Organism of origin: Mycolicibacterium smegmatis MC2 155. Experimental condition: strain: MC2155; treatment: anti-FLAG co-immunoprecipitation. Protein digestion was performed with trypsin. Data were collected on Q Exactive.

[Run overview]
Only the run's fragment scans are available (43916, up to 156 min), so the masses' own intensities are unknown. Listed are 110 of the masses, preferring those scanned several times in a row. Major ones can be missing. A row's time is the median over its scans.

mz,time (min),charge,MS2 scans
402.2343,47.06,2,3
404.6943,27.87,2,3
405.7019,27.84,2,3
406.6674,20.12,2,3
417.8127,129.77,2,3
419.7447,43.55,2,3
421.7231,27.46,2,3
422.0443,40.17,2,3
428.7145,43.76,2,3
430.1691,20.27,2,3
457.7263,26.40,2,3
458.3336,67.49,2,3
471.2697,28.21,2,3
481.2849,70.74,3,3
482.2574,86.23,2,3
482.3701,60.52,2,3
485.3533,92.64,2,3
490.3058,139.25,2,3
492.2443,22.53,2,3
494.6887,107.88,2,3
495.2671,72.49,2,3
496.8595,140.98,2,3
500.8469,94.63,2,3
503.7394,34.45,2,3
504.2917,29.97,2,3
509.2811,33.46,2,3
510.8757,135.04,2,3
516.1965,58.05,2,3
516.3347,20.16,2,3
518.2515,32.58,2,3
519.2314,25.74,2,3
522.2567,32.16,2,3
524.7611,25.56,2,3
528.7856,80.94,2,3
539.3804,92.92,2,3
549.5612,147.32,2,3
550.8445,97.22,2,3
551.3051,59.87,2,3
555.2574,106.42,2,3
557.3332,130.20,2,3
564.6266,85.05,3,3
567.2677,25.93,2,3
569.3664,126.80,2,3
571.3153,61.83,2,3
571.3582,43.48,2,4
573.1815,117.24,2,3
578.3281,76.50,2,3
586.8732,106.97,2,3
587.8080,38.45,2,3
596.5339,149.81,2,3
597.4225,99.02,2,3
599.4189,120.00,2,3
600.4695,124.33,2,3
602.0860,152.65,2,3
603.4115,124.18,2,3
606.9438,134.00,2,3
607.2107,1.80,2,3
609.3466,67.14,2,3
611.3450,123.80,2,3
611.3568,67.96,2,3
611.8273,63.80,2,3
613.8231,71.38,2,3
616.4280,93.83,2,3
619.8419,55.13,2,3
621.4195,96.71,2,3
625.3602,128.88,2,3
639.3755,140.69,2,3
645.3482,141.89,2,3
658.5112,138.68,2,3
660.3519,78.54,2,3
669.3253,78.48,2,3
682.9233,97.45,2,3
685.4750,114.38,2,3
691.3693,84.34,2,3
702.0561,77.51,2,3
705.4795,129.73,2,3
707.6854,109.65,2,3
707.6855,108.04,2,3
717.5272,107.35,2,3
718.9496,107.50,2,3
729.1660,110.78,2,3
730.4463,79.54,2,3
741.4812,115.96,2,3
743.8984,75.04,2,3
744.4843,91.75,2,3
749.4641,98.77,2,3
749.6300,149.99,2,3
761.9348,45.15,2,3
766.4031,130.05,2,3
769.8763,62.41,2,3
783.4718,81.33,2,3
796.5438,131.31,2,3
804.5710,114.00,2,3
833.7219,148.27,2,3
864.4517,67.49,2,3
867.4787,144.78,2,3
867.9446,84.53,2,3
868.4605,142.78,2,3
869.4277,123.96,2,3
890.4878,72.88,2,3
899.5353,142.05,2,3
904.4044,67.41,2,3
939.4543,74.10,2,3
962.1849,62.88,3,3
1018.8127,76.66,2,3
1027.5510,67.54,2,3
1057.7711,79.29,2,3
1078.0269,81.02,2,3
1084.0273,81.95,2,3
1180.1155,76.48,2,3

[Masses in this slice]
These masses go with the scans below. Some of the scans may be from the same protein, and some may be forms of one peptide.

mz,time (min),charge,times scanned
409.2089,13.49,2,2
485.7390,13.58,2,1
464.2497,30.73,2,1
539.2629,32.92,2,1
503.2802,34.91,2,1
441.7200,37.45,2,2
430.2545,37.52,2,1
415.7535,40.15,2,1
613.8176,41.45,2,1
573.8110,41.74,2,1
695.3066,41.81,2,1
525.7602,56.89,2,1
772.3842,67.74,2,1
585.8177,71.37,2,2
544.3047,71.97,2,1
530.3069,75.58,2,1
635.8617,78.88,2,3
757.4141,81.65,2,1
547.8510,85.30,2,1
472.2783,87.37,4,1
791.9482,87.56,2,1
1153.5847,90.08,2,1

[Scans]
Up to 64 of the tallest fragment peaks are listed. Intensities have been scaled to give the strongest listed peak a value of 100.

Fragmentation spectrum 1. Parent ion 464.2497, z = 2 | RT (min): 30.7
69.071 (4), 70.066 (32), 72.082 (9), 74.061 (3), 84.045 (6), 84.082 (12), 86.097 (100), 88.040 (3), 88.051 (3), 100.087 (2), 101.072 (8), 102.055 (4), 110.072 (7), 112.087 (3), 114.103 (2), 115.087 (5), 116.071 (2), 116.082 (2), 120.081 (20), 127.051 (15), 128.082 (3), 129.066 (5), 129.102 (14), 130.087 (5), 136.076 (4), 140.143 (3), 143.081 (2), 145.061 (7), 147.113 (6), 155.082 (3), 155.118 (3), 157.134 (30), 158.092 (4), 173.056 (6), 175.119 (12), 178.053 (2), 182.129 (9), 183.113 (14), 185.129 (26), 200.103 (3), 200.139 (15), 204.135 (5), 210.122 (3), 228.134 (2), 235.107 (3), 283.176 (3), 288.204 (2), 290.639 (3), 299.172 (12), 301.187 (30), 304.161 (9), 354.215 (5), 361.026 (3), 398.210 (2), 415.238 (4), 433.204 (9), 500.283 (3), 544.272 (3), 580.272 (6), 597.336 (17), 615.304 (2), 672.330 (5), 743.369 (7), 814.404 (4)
Identified fragments: y1 +K (147.113); y2 +G (204.135); y3 +P (301.187); y5 +EN (544.272); y6 +A (615.304); y7 +G (672.330); y8 +A (743.369); y9 +A (814.404); b2 +IA (185.129); y1-18 (129.102); y1-17 (130.087); y3-18 (283.176); a2 (157.134); AG-28 internal (101.072); AA-28 internal (115.087); AG internal (129.066); AA internal (143.081); PG internal (155.082); AAG internal (200.103); P immonium (70.066); E-18 immonium (84.045); K-17 immonium (84.082); L/I immonium (86.097); E immonium (102.055)
Best hit: IAAGAENPGK - secure, 99%
Source protein: Fatty acid synthase (MSMEI_4637, I7GCU8)

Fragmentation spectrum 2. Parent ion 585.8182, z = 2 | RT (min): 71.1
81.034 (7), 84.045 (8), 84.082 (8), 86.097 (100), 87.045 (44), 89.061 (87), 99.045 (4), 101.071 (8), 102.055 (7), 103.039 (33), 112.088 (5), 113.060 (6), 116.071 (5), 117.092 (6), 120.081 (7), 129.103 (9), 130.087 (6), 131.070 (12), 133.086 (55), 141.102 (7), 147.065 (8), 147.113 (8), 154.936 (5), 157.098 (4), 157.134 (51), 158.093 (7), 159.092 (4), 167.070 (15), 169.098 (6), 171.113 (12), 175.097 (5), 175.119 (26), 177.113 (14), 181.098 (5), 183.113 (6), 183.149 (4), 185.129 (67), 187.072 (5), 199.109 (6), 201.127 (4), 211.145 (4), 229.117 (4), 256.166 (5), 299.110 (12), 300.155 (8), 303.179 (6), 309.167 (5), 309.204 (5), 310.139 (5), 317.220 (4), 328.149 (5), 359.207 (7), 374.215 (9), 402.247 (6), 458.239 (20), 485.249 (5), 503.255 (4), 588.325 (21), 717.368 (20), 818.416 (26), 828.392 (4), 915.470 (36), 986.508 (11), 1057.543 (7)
Identified fragments: y1 +R (175.119); y3 +QV (402.247); y4 +W (588.325); y5 +E (717.368); y6 +T (818.416); y7 +P (915.470); y7(2+) (458.239); y8 +A (986.508); y9 +A (1057.543); b2 +IA (185.129); b3 +A (256.166); y1-17 (158.093); y8-17(2+) (485.249); a2 (157.134); AP-28 internal (141.102); AP internal (169.098); PT-28 internal (171.113); PT-18 internal (181.098); PT internal (199.109); PTE-18 internal (310.139); PTE internal (328.149); E-18 immonium (84.045); L/I immonium (86.097); Q immonium (101.071); E immonium (102.055); R-17 immonium (112.088); W immonium (159.092)
Best hit: IAAPTEWQVR - secure, 99%
Source protein: Fatty acid synthase (MSMEI_4637, I7GCU8)

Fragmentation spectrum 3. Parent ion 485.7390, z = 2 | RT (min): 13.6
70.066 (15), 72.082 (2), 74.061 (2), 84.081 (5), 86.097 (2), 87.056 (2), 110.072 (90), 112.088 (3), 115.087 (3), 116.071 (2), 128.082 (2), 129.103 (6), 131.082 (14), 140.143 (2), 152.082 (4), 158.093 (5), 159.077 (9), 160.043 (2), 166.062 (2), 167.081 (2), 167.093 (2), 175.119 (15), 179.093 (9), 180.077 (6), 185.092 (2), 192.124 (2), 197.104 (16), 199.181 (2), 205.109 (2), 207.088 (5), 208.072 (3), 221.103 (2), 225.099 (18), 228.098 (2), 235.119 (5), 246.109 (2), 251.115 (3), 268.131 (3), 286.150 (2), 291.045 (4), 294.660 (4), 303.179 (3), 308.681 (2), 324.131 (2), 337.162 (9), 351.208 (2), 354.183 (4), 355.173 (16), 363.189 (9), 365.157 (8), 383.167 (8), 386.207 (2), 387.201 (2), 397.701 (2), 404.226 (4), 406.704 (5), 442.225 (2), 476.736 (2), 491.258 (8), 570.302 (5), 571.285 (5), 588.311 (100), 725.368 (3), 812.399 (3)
Identified fragments: y1 +R (175.119); y3 +GA (303.179); y4 +T (404.226); y5 +S (491.258); y6 +P (588.311); y6(2+) (294.660); y7 +H (725.368); y7(2+) (363.189); y8 +S (812.399); y8(2+) (406.704); y9(2+) +A (442.225); b2 +SA (159.077); b3 +S (246.109); b4 +H (383.167); y1-17 (158.093); y3-17 (286.150); y4-17 (387.201); y6-18 (570.302); y6-17 (571.285); y7-18(2+) (354.183); y8-18(2+) (397.701); b3-18 (228.098); b4-18 (365.157); a2 (131.082); a4 (355.173); p-18(2+) (476.736); PS-18 internal (167.081); PS internal (185.092); SH-28 internal (197.104); SH-18 internal (207.088); SH internal (225.099); HP internal (235.119); P immonium (70.066); T immonium (74.061); H immonium (110.072); R-17 immonium (112.088)
Best hit: SASHPSTGAR - secure, 99%
Source protein: Fatty acid synthase (MSMEI_4637, I7GCU8)

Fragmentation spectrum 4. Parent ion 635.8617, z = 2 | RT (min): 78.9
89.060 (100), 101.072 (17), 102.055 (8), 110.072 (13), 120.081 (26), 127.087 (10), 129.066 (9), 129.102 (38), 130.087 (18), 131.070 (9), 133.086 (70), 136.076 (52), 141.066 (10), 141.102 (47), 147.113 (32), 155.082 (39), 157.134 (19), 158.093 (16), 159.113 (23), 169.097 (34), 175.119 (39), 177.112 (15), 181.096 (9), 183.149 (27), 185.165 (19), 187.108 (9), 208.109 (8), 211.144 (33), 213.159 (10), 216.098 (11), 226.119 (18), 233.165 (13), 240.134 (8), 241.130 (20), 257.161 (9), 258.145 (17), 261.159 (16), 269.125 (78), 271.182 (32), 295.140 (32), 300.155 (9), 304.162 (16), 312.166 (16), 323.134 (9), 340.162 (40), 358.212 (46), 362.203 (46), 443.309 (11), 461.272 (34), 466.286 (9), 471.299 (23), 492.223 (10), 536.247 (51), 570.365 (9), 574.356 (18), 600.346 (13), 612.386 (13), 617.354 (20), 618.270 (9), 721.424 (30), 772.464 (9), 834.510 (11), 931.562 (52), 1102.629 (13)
Identified fragments: y1 +K (147.113); y3 +SQ (362.203); y4 +V (461.272); y5 +I (574.356); y6 +F (721.424); y7 +L (834.510); y8 +P (931.562); y8(2+) (466.286); y10 +GN (1102.629); y11(2+) +P (600.346); b2 +AP (169.097); b3 +G (226.119); b4 +N (340.162); y1-18 (129.102); y1-17 (130.087); y2-18 (257.161); y2-17 (258.145); b3-18 (208.109); b4-17 (323.134); a2 (141.102); a4 (312.166); PGN internal (269.125); PLF internal (358.212); PLFI internal (471.299); PLFIV internal (570.365); Q immonium (101.072); F immonium (120.081)
Best hit: APGNPLFIVSQK - secure, 99%
Source protein: Fatty acid synthase (MSMEI_4637, I7GCU8)

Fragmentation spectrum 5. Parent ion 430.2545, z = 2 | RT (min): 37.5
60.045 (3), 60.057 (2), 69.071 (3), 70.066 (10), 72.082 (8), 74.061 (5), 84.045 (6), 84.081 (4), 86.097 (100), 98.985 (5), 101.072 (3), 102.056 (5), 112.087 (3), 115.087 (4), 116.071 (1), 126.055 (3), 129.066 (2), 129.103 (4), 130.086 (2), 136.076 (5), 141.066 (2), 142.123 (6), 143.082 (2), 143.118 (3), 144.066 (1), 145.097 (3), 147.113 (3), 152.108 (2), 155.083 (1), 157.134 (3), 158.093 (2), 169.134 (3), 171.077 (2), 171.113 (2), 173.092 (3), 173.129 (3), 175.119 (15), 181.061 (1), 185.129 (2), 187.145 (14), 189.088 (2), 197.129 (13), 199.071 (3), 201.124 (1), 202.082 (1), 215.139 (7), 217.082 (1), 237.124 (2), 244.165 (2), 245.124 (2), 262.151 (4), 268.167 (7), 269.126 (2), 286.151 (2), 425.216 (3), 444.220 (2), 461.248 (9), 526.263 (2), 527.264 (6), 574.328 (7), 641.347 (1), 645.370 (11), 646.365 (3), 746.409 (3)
Identified fragments: y1 +R (175.119); y4 +GTQ (461.248); y5 +L (574.328); y6 +A (645.370); y7 +T (746.409); b2 +IT (215.139); y1-17 (158.093); y2-17 (286.151); y4-17 (444.220); b2-18 (197.129); b3-18 (268.167); a2 (187.145); LG-28 internal (143.118); TA-28 internal (145.097); TA-18 internal (155.083); AL-28 internal (157.134); LG internal (171.113); TA internal (173.092); AL internal (185.129); T immonium (74.061); Q-17 immonium (84.045); L/I immonium (86.097); Q immonium (101.072); R-17 immonium (112.087)
Best hit: ITALGTQR - secure, 99%
Source protein: UDP-N-acetylglucosamine--N-acetylmuramyl-(pentapeptide) pyrophosphoryl-undecaprenol N-acetylglucosamine transferase (murG, A0R016)

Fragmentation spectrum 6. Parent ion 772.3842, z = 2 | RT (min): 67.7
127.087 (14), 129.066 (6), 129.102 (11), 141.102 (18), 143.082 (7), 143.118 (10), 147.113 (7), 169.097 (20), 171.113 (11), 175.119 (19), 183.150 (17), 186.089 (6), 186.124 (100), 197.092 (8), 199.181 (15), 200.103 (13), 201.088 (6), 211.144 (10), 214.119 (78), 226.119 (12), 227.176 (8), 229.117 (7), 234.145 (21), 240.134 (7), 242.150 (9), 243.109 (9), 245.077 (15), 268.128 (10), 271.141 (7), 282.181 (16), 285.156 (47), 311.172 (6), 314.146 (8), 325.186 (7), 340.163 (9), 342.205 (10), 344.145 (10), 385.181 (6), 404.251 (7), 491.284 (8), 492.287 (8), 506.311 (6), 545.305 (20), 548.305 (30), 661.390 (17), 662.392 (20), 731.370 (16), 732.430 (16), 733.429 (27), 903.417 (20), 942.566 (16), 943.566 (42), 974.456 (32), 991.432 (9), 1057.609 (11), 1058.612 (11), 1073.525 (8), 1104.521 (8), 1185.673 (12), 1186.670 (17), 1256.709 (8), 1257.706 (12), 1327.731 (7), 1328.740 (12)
Identified fragments: y1 +R (175.119); y5 (545.305); y7 +AD (731.370); y9 +GD (903.417); y10 +A (974.456); y11 +V (1073.525); b2 +LL (227.176); b3 +D (342.205); a2 (199.181)
Best hit: LLDEVAGDADAVAER - probable, 90%
Source protein: Fatty acid synthase (MSMEI_4637, I7GCU8)

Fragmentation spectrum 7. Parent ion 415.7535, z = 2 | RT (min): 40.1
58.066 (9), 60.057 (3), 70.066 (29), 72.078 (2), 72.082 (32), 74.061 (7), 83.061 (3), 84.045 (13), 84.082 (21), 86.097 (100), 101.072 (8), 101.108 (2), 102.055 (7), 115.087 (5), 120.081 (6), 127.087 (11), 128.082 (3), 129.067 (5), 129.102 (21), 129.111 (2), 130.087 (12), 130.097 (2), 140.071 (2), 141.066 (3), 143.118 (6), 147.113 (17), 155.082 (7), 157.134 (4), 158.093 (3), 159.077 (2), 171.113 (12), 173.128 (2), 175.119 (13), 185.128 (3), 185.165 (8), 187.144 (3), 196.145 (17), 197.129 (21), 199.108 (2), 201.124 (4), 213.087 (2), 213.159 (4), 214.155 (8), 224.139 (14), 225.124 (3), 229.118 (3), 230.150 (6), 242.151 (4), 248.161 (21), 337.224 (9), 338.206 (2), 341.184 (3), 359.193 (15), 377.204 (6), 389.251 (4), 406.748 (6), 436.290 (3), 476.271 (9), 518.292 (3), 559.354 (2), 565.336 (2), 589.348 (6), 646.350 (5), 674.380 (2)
Identified fragments: y1 +K (147.113); y2 +T (248.161); y3 +E (377.204); y4 +V (476.271); b2 +QL (242.151); y1-18 (129.102); y1-17 (130.087); y2-18 (230.150); y3-18 (359.193); b2-18 (224.139); b2-17 (225.124); b3-18 (337.224); b3-17 (338.206); b4-18 (436.290); b5-18 (565.336); a1 (101.072); a2 (214.155); p-18(2+) (406.748); LV-28 internal (185.165); VE-28 internal (201.124); LV internal (213.159); VE internal (229.118); V immonium (72.082); T immonium (74.061); E-18 immonium (84.045); K-17 immonium (84.082); L/I immonium (86.097); K immonium (101.108); E immonium (102.055)
Best hit: QLLVETK - secure, 99%
Source protein: Fatty acid synthase (MSMEI_4637, I7GCU8)

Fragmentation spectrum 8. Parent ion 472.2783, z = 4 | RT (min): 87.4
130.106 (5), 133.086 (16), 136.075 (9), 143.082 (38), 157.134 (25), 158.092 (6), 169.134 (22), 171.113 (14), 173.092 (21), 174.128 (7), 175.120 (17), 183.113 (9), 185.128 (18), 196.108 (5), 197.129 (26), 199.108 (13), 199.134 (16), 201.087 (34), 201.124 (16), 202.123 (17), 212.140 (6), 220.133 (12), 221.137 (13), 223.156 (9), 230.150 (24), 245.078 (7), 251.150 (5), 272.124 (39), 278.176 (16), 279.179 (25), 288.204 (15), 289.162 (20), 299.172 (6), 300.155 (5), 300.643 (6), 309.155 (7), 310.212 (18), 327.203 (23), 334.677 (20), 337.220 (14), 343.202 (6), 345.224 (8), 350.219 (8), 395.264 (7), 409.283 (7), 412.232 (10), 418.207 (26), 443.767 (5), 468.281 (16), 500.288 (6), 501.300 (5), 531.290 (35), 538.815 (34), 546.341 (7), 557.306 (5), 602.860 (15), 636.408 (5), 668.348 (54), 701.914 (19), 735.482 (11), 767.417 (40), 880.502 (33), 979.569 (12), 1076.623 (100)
Identified fragments: y1 +R (175.120); y3 +GG (289.162); y4 +E (418.207); y5 +I (531.290); y6 +H (668.348); y6(2+) (334.677); y7 +V (767.417); y8 +I (880.502); y9 +V (979.569); y10 +P (1076.623); y10(2+) (538.815); y11(2+) +K (602.860); y13(2+) +PT (701.914); y13(3+) (468.281); y14(3+) +V (501.300); b2 +IA (185.128); y1-17 (158.092); a2 (157.134); AA internal (143.082); VP-28 internal (169.134); PT-28 internal (171.113); AE-28 internal (173.092); VP internal (197.129); PT internal (199.108); AE internal (201.087); TK-18 internal (212.140); HI-28 internal (223.156); TK internal (230.150); HI internal (251.150); AAE internal (272.124); AEV internal (300.155); PVI internal (310.212); PTK internal (327.203); IVH internal (350.219); PVIV internal (409.283); PVIVH internal (546.341); PTKPVI internal (636.408)
Best hit: IAAEVPTKPVIVHIEGGR - secure, 99%
Source protein: Fatty acid synthase (MSMEI_4637, I7GCU8)

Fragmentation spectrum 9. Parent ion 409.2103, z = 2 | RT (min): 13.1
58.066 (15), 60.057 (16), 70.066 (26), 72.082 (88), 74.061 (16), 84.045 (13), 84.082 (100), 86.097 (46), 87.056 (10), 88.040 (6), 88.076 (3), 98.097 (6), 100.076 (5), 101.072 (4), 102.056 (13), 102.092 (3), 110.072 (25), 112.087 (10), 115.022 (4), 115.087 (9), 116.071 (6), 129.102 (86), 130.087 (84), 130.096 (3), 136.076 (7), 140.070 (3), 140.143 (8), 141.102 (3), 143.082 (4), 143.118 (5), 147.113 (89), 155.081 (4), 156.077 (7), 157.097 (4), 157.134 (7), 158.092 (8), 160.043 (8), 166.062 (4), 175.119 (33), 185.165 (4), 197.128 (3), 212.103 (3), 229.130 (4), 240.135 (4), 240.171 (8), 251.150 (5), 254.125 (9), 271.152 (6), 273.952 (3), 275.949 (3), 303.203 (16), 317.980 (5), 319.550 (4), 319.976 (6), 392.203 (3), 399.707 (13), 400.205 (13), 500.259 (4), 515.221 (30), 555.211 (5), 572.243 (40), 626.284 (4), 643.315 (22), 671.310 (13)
Identified fragments: y1 +K (147.113); y3 +GV (303.203); b2 +NR (271.152); b4 +ED (515.221); b5 +G (572.243); b6 +V (671.310); y1-18 (129.102); y1-17 (130.087); b2-17 (254.125); b5-17 (555.211); a1 (87.056); a6 (643.315); p-18(2+) (400.205); V immonium (72.082); E-18 immonium (84.045); K-17 immonium (84.082); D immonium (88.040); E immonium (102.056); R-17 immonium (112.087)
Best hit: NREDGVK - probable, 90%
Source protein: Citrate synthase (gltA, A0R417)

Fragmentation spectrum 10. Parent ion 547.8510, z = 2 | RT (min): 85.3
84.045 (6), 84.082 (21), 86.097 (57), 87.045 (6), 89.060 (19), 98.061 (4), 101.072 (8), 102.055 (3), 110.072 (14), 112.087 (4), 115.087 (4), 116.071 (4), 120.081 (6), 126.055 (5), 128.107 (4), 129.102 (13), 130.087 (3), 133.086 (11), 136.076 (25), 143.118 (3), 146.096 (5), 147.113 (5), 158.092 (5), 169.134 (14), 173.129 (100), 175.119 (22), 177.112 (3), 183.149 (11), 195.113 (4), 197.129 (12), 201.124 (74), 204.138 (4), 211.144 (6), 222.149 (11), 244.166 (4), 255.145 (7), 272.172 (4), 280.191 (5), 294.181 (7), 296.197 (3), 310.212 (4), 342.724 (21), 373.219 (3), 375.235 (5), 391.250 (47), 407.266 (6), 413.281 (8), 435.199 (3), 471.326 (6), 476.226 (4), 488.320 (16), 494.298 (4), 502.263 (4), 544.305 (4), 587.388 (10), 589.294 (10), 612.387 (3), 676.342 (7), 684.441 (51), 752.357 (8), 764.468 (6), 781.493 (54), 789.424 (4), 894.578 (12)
Identified fragments: y1 +R (175.119); y3 +SI (375.235); y4 +L (488.320); y5 +V (587.388); y6 +P (684.441); y6(2+) (342.724); y7 +P (781.493); y7(2+) (391.250); y8 +L (894.578); b2 +TV (201.124); y1-17 (158.092); y7-17 (764.468); b3-18 (296.197); a2 (173.129); PV-28 internal (169.134); LP-28 internal (183.149); PP internal (195.113); PV internal (197.129); LP internal (211.144); PPV internal (294.181); VLP internal (310.212); VLPP internal (407.266); PPVLS internal (494.298); L/I immonium (86.097); R-17 immonium (112.087)
Best hit: TVLPPVLSIR - secure, 99%
Source protein: Fatty acid synthase (MSMEI_4637, I7GCU8)

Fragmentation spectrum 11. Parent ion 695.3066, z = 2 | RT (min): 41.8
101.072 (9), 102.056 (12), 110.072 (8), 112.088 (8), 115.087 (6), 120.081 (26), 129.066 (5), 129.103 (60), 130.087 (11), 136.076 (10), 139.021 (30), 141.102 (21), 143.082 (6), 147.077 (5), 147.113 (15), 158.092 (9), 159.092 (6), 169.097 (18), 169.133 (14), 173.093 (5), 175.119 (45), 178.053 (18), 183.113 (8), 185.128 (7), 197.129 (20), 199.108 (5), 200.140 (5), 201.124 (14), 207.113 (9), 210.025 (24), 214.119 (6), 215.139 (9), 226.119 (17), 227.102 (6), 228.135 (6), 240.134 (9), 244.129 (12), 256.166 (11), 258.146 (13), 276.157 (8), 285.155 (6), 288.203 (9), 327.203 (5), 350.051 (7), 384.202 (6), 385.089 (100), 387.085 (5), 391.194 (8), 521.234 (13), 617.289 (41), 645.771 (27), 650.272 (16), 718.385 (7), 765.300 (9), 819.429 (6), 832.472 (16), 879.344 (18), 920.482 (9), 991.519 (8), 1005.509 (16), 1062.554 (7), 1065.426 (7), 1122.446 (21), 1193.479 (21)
Identified fragments: y1 +R (175.119); y5 (521.234); y6 +E (650.272); y7 +D (765.300); y8 +N (879.344); y9 +W (1065.426); y10 +G (1122.446); y11 +A (1193.479); y12(2+) +P (645.771); b2 +VP (197.129); y1-17 (158.092); a2 (169.133); PAG internal (226.119); E immonium (102.056); R-17 immonium (112.088); W immonium (159.092)
Best hit: VPAGWNDESGSDR - secure, 99%
Source protein: Fatty acid synthase (MSMEI_4637, I7GCU8)

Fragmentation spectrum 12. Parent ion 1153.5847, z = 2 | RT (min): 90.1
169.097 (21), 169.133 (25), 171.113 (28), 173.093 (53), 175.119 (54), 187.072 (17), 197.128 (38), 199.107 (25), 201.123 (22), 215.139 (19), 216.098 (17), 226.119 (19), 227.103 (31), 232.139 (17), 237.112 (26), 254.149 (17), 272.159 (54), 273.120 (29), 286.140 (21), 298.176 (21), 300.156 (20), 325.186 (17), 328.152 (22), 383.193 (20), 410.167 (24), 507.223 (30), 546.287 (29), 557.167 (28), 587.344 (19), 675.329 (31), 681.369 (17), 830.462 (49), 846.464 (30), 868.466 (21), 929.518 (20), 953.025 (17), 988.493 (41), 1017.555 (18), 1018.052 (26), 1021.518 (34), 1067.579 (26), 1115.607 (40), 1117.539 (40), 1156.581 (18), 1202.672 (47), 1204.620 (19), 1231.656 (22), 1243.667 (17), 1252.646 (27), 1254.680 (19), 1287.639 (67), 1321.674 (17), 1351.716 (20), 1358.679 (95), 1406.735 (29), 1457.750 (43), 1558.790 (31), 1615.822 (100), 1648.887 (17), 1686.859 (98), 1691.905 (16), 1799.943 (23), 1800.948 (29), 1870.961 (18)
Identified fragments: y1 +R (175.119); y4 +EIE (546.287); y5 +E (675.329); y8 +ALE (988.493); y9 +E (1117.539); y11 +GL (1287.639); y12 +A (1358.679); y13 +V (1457.750); y14 +T (1558.790); y15 +G (1615.822); y16 +A (1686.859); y17 +I (1799.943); y18 +A (1870.961); b3 +GSQ (273.120); b5 +YA (507.223); TVA-18 internal (254.149); TVA internal (272.159); GLE internal (300.156); y17 isotope (1800.948)
Best hit: GSQYAIAGTVAGLEALEEEIER - secure, 99%
Source protein: Fatty acid synthase (MSMEI_4637, I7GCU8)

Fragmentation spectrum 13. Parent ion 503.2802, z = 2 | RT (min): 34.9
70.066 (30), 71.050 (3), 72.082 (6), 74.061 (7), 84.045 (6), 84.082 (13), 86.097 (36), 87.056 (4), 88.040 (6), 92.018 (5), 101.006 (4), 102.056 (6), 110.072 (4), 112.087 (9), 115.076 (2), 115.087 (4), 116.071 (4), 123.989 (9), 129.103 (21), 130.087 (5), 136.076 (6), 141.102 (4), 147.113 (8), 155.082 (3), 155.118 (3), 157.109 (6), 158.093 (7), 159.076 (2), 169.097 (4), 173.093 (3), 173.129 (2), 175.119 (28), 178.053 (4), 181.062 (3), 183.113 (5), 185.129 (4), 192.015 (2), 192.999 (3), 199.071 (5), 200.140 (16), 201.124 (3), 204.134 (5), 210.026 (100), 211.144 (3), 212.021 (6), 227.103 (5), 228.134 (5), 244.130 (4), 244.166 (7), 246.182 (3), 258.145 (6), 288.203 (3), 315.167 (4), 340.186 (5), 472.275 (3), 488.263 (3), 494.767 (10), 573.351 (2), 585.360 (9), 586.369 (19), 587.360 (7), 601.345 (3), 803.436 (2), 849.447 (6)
Identified fragments: y1 +R (175.119); y7 (849.447); b4 (488.263); b5 +I (601.345); y1-18 (157.109); y1-17 (158.093); a5 (573.351); p-17(2+) (494.767); P immonium (70.066); T immonium (74.061); E-18 immonium (84.045); L/I immonium (86.097); E immonium (102.056); R-17 immonium (112.087); Y immonium (136.076)
Best hit: RPAYITER - secure, 98%
Source protein: Fatty acid synthase (MSMEI_4637, I7GCU8)

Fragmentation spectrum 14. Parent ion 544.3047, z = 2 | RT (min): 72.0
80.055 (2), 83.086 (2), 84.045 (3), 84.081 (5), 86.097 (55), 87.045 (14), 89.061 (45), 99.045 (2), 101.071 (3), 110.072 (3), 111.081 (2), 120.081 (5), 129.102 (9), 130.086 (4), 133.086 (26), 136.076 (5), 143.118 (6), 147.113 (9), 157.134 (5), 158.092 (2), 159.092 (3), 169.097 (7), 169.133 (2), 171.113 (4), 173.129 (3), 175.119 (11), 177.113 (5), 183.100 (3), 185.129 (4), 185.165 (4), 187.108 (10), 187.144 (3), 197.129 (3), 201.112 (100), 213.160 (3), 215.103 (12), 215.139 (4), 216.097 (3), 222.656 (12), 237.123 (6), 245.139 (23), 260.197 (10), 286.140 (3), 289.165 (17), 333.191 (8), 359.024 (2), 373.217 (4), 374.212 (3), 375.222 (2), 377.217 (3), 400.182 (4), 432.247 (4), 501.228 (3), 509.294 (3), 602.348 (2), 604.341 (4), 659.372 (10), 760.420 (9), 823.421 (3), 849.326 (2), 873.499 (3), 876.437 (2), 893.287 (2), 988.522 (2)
Identified fragments: y1 +K (147.113); y2 +I (260.197); y3 +D (375.222); y4 +G (432.247); y6 +GL (602.348); y7 +G (659.372); y8 +T (760.420); y9 +L (873.499); y10 +D (988.522); b2 +VD (215.103); y1-18 (129.102); y1-17 (130.086); a2 (187.108); TGG internal (216.097); LGD internal (286.140); K-17 immonium (84.081); L/I immonium (86.097)
Best hit: VDLTGGLGDIK - secure, 99%
Source protein: Fatty acid synthase (MSMEI_4637, I7GCU8)

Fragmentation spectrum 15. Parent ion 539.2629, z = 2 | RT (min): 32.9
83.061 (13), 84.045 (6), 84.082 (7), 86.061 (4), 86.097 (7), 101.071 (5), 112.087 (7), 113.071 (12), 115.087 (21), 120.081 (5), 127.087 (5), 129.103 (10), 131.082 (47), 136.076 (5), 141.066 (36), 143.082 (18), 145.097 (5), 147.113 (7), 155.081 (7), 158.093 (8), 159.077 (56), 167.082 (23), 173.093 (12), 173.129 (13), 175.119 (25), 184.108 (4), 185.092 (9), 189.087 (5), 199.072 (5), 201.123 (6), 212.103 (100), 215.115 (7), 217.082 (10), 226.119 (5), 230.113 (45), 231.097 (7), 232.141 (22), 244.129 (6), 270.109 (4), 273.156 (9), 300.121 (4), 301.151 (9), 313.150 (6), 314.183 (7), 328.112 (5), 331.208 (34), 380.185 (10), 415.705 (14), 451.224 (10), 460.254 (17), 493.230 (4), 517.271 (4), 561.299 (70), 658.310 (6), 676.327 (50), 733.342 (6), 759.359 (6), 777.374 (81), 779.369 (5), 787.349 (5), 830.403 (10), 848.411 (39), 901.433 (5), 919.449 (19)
Identified fragments: y1 +R (175.119); y2 +G (232.141); y3 +V (331.208); y4 +E (460.254); y5 +T (561.299); y6 +D (676.327); y7 +T (777.374); y8 +A (848.411); y9 +A (919.449); b2 +AS (159.077); b3 +A (230.113); b4 +A (301.151); y1-17 (158.093); y2-17 (215.115); y3-17 (314.183); y6-18 (658.310); y7-18 (759.359); y7-18(2+) (380.185); y8-18 (830.403); y8-18(2+) (415.705); y9-18 (901.433); y9-18(2+) (451.224); b2-18 (141.066); b3-18 (212.103); a2 (131.082); a4 (273.156); AA-28 internal (115.087); AA internal (143.082); AT-28 internal (145.097); AT-18 internal (155.081); AT internal (173.093); TD-28 internal (189.087); TD-18 internal (199.072); TD internal (217.082); AAT-18 internal (226.119); TE internal (231.097); AAT internal (244.129); E-18 immonium (84.045); R-17 immonium (112.087)
Best hit: ASAATDTEVGR - secure, 99%
Source protein: Fatty acid synthase (MSMEI_4637, I7GCU8)

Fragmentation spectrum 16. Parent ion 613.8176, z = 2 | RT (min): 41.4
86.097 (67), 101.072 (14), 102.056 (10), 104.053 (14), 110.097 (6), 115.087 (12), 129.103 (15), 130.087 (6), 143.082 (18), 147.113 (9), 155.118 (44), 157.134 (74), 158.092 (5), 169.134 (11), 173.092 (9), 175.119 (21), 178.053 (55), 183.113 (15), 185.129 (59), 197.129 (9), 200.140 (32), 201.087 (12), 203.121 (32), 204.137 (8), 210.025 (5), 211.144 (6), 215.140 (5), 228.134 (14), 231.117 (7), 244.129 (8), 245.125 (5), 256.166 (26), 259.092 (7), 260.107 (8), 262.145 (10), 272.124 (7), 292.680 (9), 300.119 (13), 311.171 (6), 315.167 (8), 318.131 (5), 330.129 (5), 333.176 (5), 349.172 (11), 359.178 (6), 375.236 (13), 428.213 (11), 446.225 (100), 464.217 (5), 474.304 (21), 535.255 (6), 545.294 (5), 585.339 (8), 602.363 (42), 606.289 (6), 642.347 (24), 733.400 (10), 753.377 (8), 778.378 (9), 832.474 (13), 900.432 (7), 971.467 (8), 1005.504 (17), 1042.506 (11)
Identified fragments: y1 +K (147.113); y3 +SD (349.172); y4 +P (446.225); y5 +V (545.294); y6 +P (642.347); y8 +EE (900.432); y9 +A (971.467); y10 +A (1042.506); b2 +AL (185.129); b3 +A (256.166); y1-18 (129.103); y1-17 (130.087); y2-18 (244.129); y4-18 (428.213); y7-18 (753.377); a2 (157.134); AA-28 internal (115.087); AA internal (143.082); PV-28 internal (169.134); AE-28 internal (173.092); PV internal (197.129); AE internal (201.087); EE internal (259.092); AAE internal (272.124); PSD internal (300.119); AEE internal (330.129); L/I immonium (86.097); E immonium (102.056)
Best hit: ALAAEEPVPSDK - secure, 99%
Source protein: Fatty acid synthase (MSMEI_4637, I7GCU8)

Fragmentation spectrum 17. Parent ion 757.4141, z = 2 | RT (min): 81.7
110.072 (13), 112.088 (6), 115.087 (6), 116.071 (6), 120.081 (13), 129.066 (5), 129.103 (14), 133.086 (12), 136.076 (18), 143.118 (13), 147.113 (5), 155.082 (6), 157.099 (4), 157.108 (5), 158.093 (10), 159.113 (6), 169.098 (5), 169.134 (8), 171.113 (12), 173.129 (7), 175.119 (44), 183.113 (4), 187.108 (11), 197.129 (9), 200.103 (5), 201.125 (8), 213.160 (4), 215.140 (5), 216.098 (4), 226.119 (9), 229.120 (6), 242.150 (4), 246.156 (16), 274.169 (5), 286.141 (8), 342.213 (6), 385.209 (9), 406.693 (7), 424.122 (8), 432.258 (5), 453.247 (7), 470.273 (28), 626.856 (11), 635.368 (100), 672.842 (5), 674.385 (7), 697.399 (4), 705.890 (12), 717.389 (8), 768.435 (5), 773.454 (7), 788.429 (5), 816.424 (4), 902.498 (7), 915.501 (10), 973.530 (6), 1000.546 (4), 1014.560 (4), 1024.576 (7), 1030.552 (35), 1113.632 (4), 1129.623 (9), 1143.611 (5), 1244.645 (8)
Identified fragments: y1 +R (175.119); y2 +A (246.156); y4 +VS (432.258); y6 +LE (674.385); y7 +V (773.454); y8 +E (902.498); y9 +A (973.530); y10 +G (1030.552); y11 +V (1129.623); y12 +D (1244.645); b2 +VG (157.099); b4 +ID (385.209); y1-18 (157.108); y1-17 (158.093); a2 (129.103); GID internal (286.141); R-17 immonium (112.088)
Best hit: VGIDVGAEVLEVSAR - secure, 99%
Source protein: Fatty acid synthase (MSMEI_4637, I7GCU8)

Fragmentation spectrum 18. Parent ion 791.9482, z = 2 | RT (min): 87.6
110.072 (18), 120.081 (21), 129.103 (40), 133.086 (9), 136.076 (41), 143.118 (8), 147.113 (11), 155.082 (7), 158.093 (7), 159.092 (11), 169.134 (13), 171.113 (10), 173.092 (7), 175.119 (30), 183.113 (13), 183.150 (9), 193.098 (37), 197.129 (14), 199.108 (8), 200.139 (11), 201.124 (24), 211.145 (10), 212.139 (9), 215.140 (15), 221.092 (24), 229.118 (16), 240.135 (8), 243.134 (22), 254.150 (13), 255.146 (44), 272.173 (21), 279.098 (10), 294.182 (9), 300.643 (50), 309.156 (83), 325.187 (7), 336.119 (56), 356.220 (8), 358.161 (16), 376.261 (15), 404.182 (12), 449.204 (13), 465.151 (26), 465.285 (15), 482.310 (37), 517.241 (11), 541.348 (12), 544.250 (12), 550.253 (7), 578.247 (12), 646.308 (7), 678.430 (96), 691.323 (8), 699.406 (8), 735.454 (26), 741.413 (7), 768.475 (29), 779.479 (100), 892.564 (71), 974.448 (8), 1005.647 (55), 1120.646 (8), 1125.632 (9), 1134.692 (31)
Identified fragments: y1 +R (175.119); y2 +P (272.173); y4 +PL (482.310); y6 +PV (678.430); y7 +T (779.479); y8 +I (892.564); y9 +L (1005.647); y10 +E (1134.692); b2 +GY (221.092); b3 +D (336.119); b4 +L (449.204); b5 +E (578.247); y1-17 (158.093); y2-17 (255.146); y4-17 (465.285); a2 (193.098); a5 (550.253); PV-28 internal (169.134); TP-28 internal (171.113); PL-28 internal (183.150); PV internal (197.129); TP internal (199.108); DL-28 internal (201.124); PL internal (211.145); IT internal (215.140); DL internal (229.118); LE internal (243.134); YD internal (279.098); PVP internal (294.182); LEL internal (356.220); DLE internal (358.161); Y immonium (136.076)
Best hit: GYDLELITPVPLPR - secure, 99%
Source protein: UDP-N-acetylglucosamine--N-acetylmuramyl-(pentapeptide) pyrophosphoryl-undecaprenol N-acetylglucosamine transferase (murG, A0R016)

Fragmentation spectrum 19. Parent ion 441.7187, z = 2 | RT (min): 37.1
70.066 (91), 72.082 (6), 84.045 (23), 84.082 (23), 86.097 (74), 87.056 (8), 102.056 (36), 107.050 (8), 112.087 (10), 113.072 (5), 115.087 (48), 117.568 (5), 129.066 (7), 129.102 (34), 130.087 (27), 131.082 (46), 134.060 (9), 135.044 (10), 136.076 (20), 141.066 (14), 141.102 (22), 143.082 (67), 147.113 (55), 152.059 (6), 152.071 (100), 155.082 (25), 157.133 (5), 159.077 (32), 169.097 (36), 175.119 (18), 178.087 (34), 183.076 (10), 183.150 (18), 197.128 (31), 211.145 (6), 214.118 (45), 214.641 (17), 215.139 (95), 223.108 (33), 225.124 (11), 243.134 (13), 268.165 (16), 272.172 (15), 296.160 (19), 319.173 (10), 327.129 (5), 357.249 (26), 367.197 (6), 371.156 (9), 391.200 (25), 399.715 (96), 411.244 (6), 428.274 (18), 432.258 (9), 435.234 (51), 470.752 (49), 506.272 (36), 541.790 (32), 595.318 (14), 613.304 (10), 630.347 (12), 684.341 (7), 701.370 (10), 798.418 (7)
Identified fragments: y1 +R (175.119); y3 +SG (319.173); y4 +L (432.258); y5 +Y (595.318); b2 +SA (159.077); b2-18 (141.066); a2 (131.082); E-18 immonium (84.045); L/I immonium (86.097); E immonium (102.056); R-17 immonium (112.087); Y immonium (136.076)
Best hit: SAEYLSGR - probable, 90%
Source protein: Fatty acid synthase (MSMEI_4637, I7GCU8)

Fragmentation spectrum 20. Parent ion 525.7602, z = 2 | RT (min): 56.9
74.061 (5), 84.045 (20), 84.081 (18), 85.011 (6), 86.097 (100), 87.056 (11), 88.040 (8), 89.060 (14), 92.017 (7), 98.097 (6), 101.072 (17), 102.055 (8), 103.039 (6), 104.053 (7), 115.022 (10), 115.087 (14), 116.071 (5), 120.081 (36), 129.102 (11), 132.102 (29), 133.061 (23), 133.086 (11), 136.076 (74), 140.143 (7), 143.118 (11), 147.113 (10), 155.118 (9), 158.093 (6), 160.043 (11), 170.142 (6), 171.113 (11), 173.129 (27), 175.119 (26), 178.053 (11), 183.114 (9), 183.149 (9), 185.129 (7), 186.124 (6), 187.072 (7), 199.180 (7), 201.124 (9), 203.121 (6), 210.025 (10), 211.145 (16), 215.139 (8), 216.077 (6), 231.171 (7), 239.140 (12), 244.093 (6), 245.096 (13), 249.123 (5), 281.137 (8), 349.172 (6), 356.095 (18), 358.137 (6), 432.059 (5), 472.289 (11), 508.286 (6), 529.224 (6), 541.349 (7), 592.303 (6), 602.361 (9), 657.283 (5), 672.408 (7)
Identified fragments: y1 +L (132.102); y2 +V (231.171); b2 +LG (171.113); b5 +END (529.224); b6 +Q (657.283); a2 (143.118); NDQ internal (358.137); E-18 immonium (84.045); L/I immonium (86.097); N immonium (87.056); D immonium (88.040); Q immonium (101.072); E immonium (102.055); Y immonium (136.076)
Best hit: LGENDQYVL - probable, 95%
Source protein: Fatty acid synthase (MSMEI_4637, I7GCU8)

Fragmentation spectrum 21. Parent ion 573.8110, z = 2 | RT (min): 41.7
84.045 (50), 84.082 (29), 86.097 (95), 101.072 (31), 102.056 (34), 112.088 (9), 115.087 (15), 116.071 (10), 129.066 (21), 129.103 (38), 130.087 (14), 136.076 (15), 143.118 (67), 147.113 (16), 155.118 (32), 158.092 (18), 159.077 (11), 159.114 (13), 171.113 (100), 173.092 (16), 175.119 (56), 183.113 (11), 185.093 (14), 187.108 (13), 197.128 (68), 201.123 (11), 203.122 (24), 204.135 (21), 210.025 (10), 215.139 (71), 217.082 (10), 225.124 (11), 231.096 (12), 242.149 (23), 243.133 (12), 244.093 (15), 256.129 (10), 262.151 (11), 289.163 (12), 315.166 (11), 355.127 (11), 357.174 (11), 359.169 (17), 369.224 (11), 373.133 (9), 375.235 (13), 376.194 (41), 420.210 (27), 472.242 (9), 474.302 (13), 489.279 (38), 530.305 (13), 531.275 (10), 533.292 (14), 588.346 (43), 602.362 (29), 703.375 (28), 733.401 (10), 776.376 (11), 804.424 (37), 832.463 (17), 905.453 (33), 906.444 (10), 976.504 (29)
Identified fragments: y1 +R (175.119); y3 +GG (289.163); y4 +S (376.194); y5 +I (489.279); y6 +V (588.346); y7 +D (703.375); y8 +T (804.424); y10 +AT (976.504); b2 +VA (171.113); b3 +A (242.149); y1-17 (158.092); y4-17 (359.169); a2 (143.118); AT internal (173.092); IS-18 internal (183.113); IS internal (201.123); TD internal (217.082); ISGG internal (315.166); L/I immonium (86.097); R-17 immonium (112.088)
Best hit: VAATTDVISGGR - secure, 99%
Source protein: Luciferase-like protein (MSMEI_5564, I7GFN4)

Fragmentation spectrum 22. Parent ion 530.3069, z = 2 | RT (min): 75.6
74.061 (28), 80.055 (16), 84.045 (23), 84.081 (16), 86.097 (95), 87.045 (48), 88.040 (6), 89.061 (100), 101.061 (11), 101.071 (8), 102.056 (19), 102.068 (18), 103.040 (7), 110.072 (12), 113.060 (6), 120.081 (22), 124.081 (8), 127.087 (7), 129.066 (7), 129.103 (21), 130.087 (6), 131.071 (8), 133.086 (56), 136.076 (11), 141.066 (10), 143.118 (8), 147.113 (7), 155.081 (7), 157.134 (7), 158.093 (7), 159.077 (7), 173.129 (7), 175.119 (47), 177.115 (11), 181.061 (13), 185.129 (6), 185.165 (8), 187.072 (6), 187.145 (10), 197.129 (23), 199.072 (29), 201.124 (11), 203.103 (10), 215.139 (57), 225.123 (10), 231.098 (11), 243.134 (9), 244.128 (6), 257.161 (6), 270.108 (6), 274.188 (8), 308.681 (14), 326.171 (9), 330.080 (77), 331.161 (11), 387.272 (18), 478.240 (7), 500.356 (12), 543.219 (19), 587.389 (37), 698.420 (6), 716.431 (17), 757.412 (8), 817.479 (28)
Identified fragments: y1 +R (175.119); y2 +V (274.188); y3 +L (387.272); y4 +I (500.356); y5 +S (587.389); y6 +E (716.431); y7 +T (817.479); b2 +EL (243.134); y1-17 (158.093); y2-17 (257.161); y6-18 (698.420); b2-18 (225.123); b3-18 (326.171); a1 (102.056); a2 (215.139); T immonium (74.061); E-18 immonium (84.045); L/I immonium (86.097)
Best hit: ELTESILVR - secure, 99%
Source protein: Fatty acid synthase (MSMEI_4637, I7GCU8)

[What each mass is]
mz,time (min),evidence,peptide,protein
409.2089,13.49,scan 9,NREDGVK,gltA
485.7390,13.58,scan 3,SASHPSTGAR,Fatty acid synthase (I7GCU8)
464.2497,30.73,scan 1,IAAGAENPGK,Fatty acid synthase (I7GCU8)
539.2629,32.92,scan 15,ASAATDTEVGR,Fatty acid synthase (I7GCU8)
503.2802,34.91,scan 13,RPAYITER,Fatty acid synthase (I7GCU8)
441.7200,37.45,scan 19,SAEYLSGR,Fatty acid synthase (I7GCU8)
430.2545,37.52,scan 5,ITALGTQR,murG
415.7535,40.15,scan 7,QLLVETK,Fatty acid synthase (I7GCU8)
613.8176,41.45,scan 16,ALAAEEPVPSDK,Fatty acid synthase (I7GCU8)
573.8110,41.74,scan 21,VAATTDVISGGR,Luciferase-like protein (I7GFN4)
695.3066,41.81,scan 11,VPAGWNDESGSDR,Fatty acid synthase (I7GCU8)
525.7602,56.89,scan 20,LGENDQYVL,Fatty acid synthase (I7GCU8)
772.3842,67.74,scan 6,LLDEVAGDADAVAER,Fatty acid synthase (I7GCU8)
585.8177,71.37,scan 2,IAAPTEWQVR,Fatty acid synthase (I7GCU8)
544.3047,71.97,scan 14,VDLTGGLGDIK,Fatty acid synthase (I7GCU8)
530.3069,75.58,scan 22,ELTESILVR,Fatty acid synthase (I7GCU8)
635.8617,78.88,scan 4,APGNPLFIVSQK,Fatty acid synthase (I7GCU8)
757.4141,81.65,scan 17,VGIDVGAEVLEVSAR,Fatty acid synthase (I7GCU8)
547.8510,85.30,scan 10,TVLPPVLSIR,Fatty acid synthase (I7GCU8)
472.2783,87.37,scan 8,IAAEVPTKPVIVHIEGGR,Fatty acid synthase (I7GCU8)
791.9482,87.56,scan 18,GYDLELITPVPLPR,murG
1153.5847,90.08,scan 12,GSQYAIAGTVAGLEALEEEIER,Fatty acid synthase (I7GCU8)

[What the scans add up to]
- Scans 1, 2, 3, 4, 6, 7, 8, 10, 11, 12, 13, 14, 15, 16, 17, 19, 20 and 22: 18 peptides of Fatty acid synthase (MSMEI_4637, I7GCU8). These scans cover residues 9-21, 106-117, 231-240, 324-332, 563-580, 621-628, 663-669, 708-722, 970-979, 986-995, 1158-1168, 1316-1330, 1539-1560, 1894-1901, 2122-2131, 2392-2402, 2917-2928 and 3081-3089 of its 3089 residues.
- Scans 5 and 18: 2 peptides of UDP-N-acetylglucosamine--N-acetylmuramyl-(pentapeptide) pyrophosphoryl-undecaprenol N-acetylglucosamine transferase (murG, A0R016). These scans cover residues 47-54 and 65-78 of its 385 residues.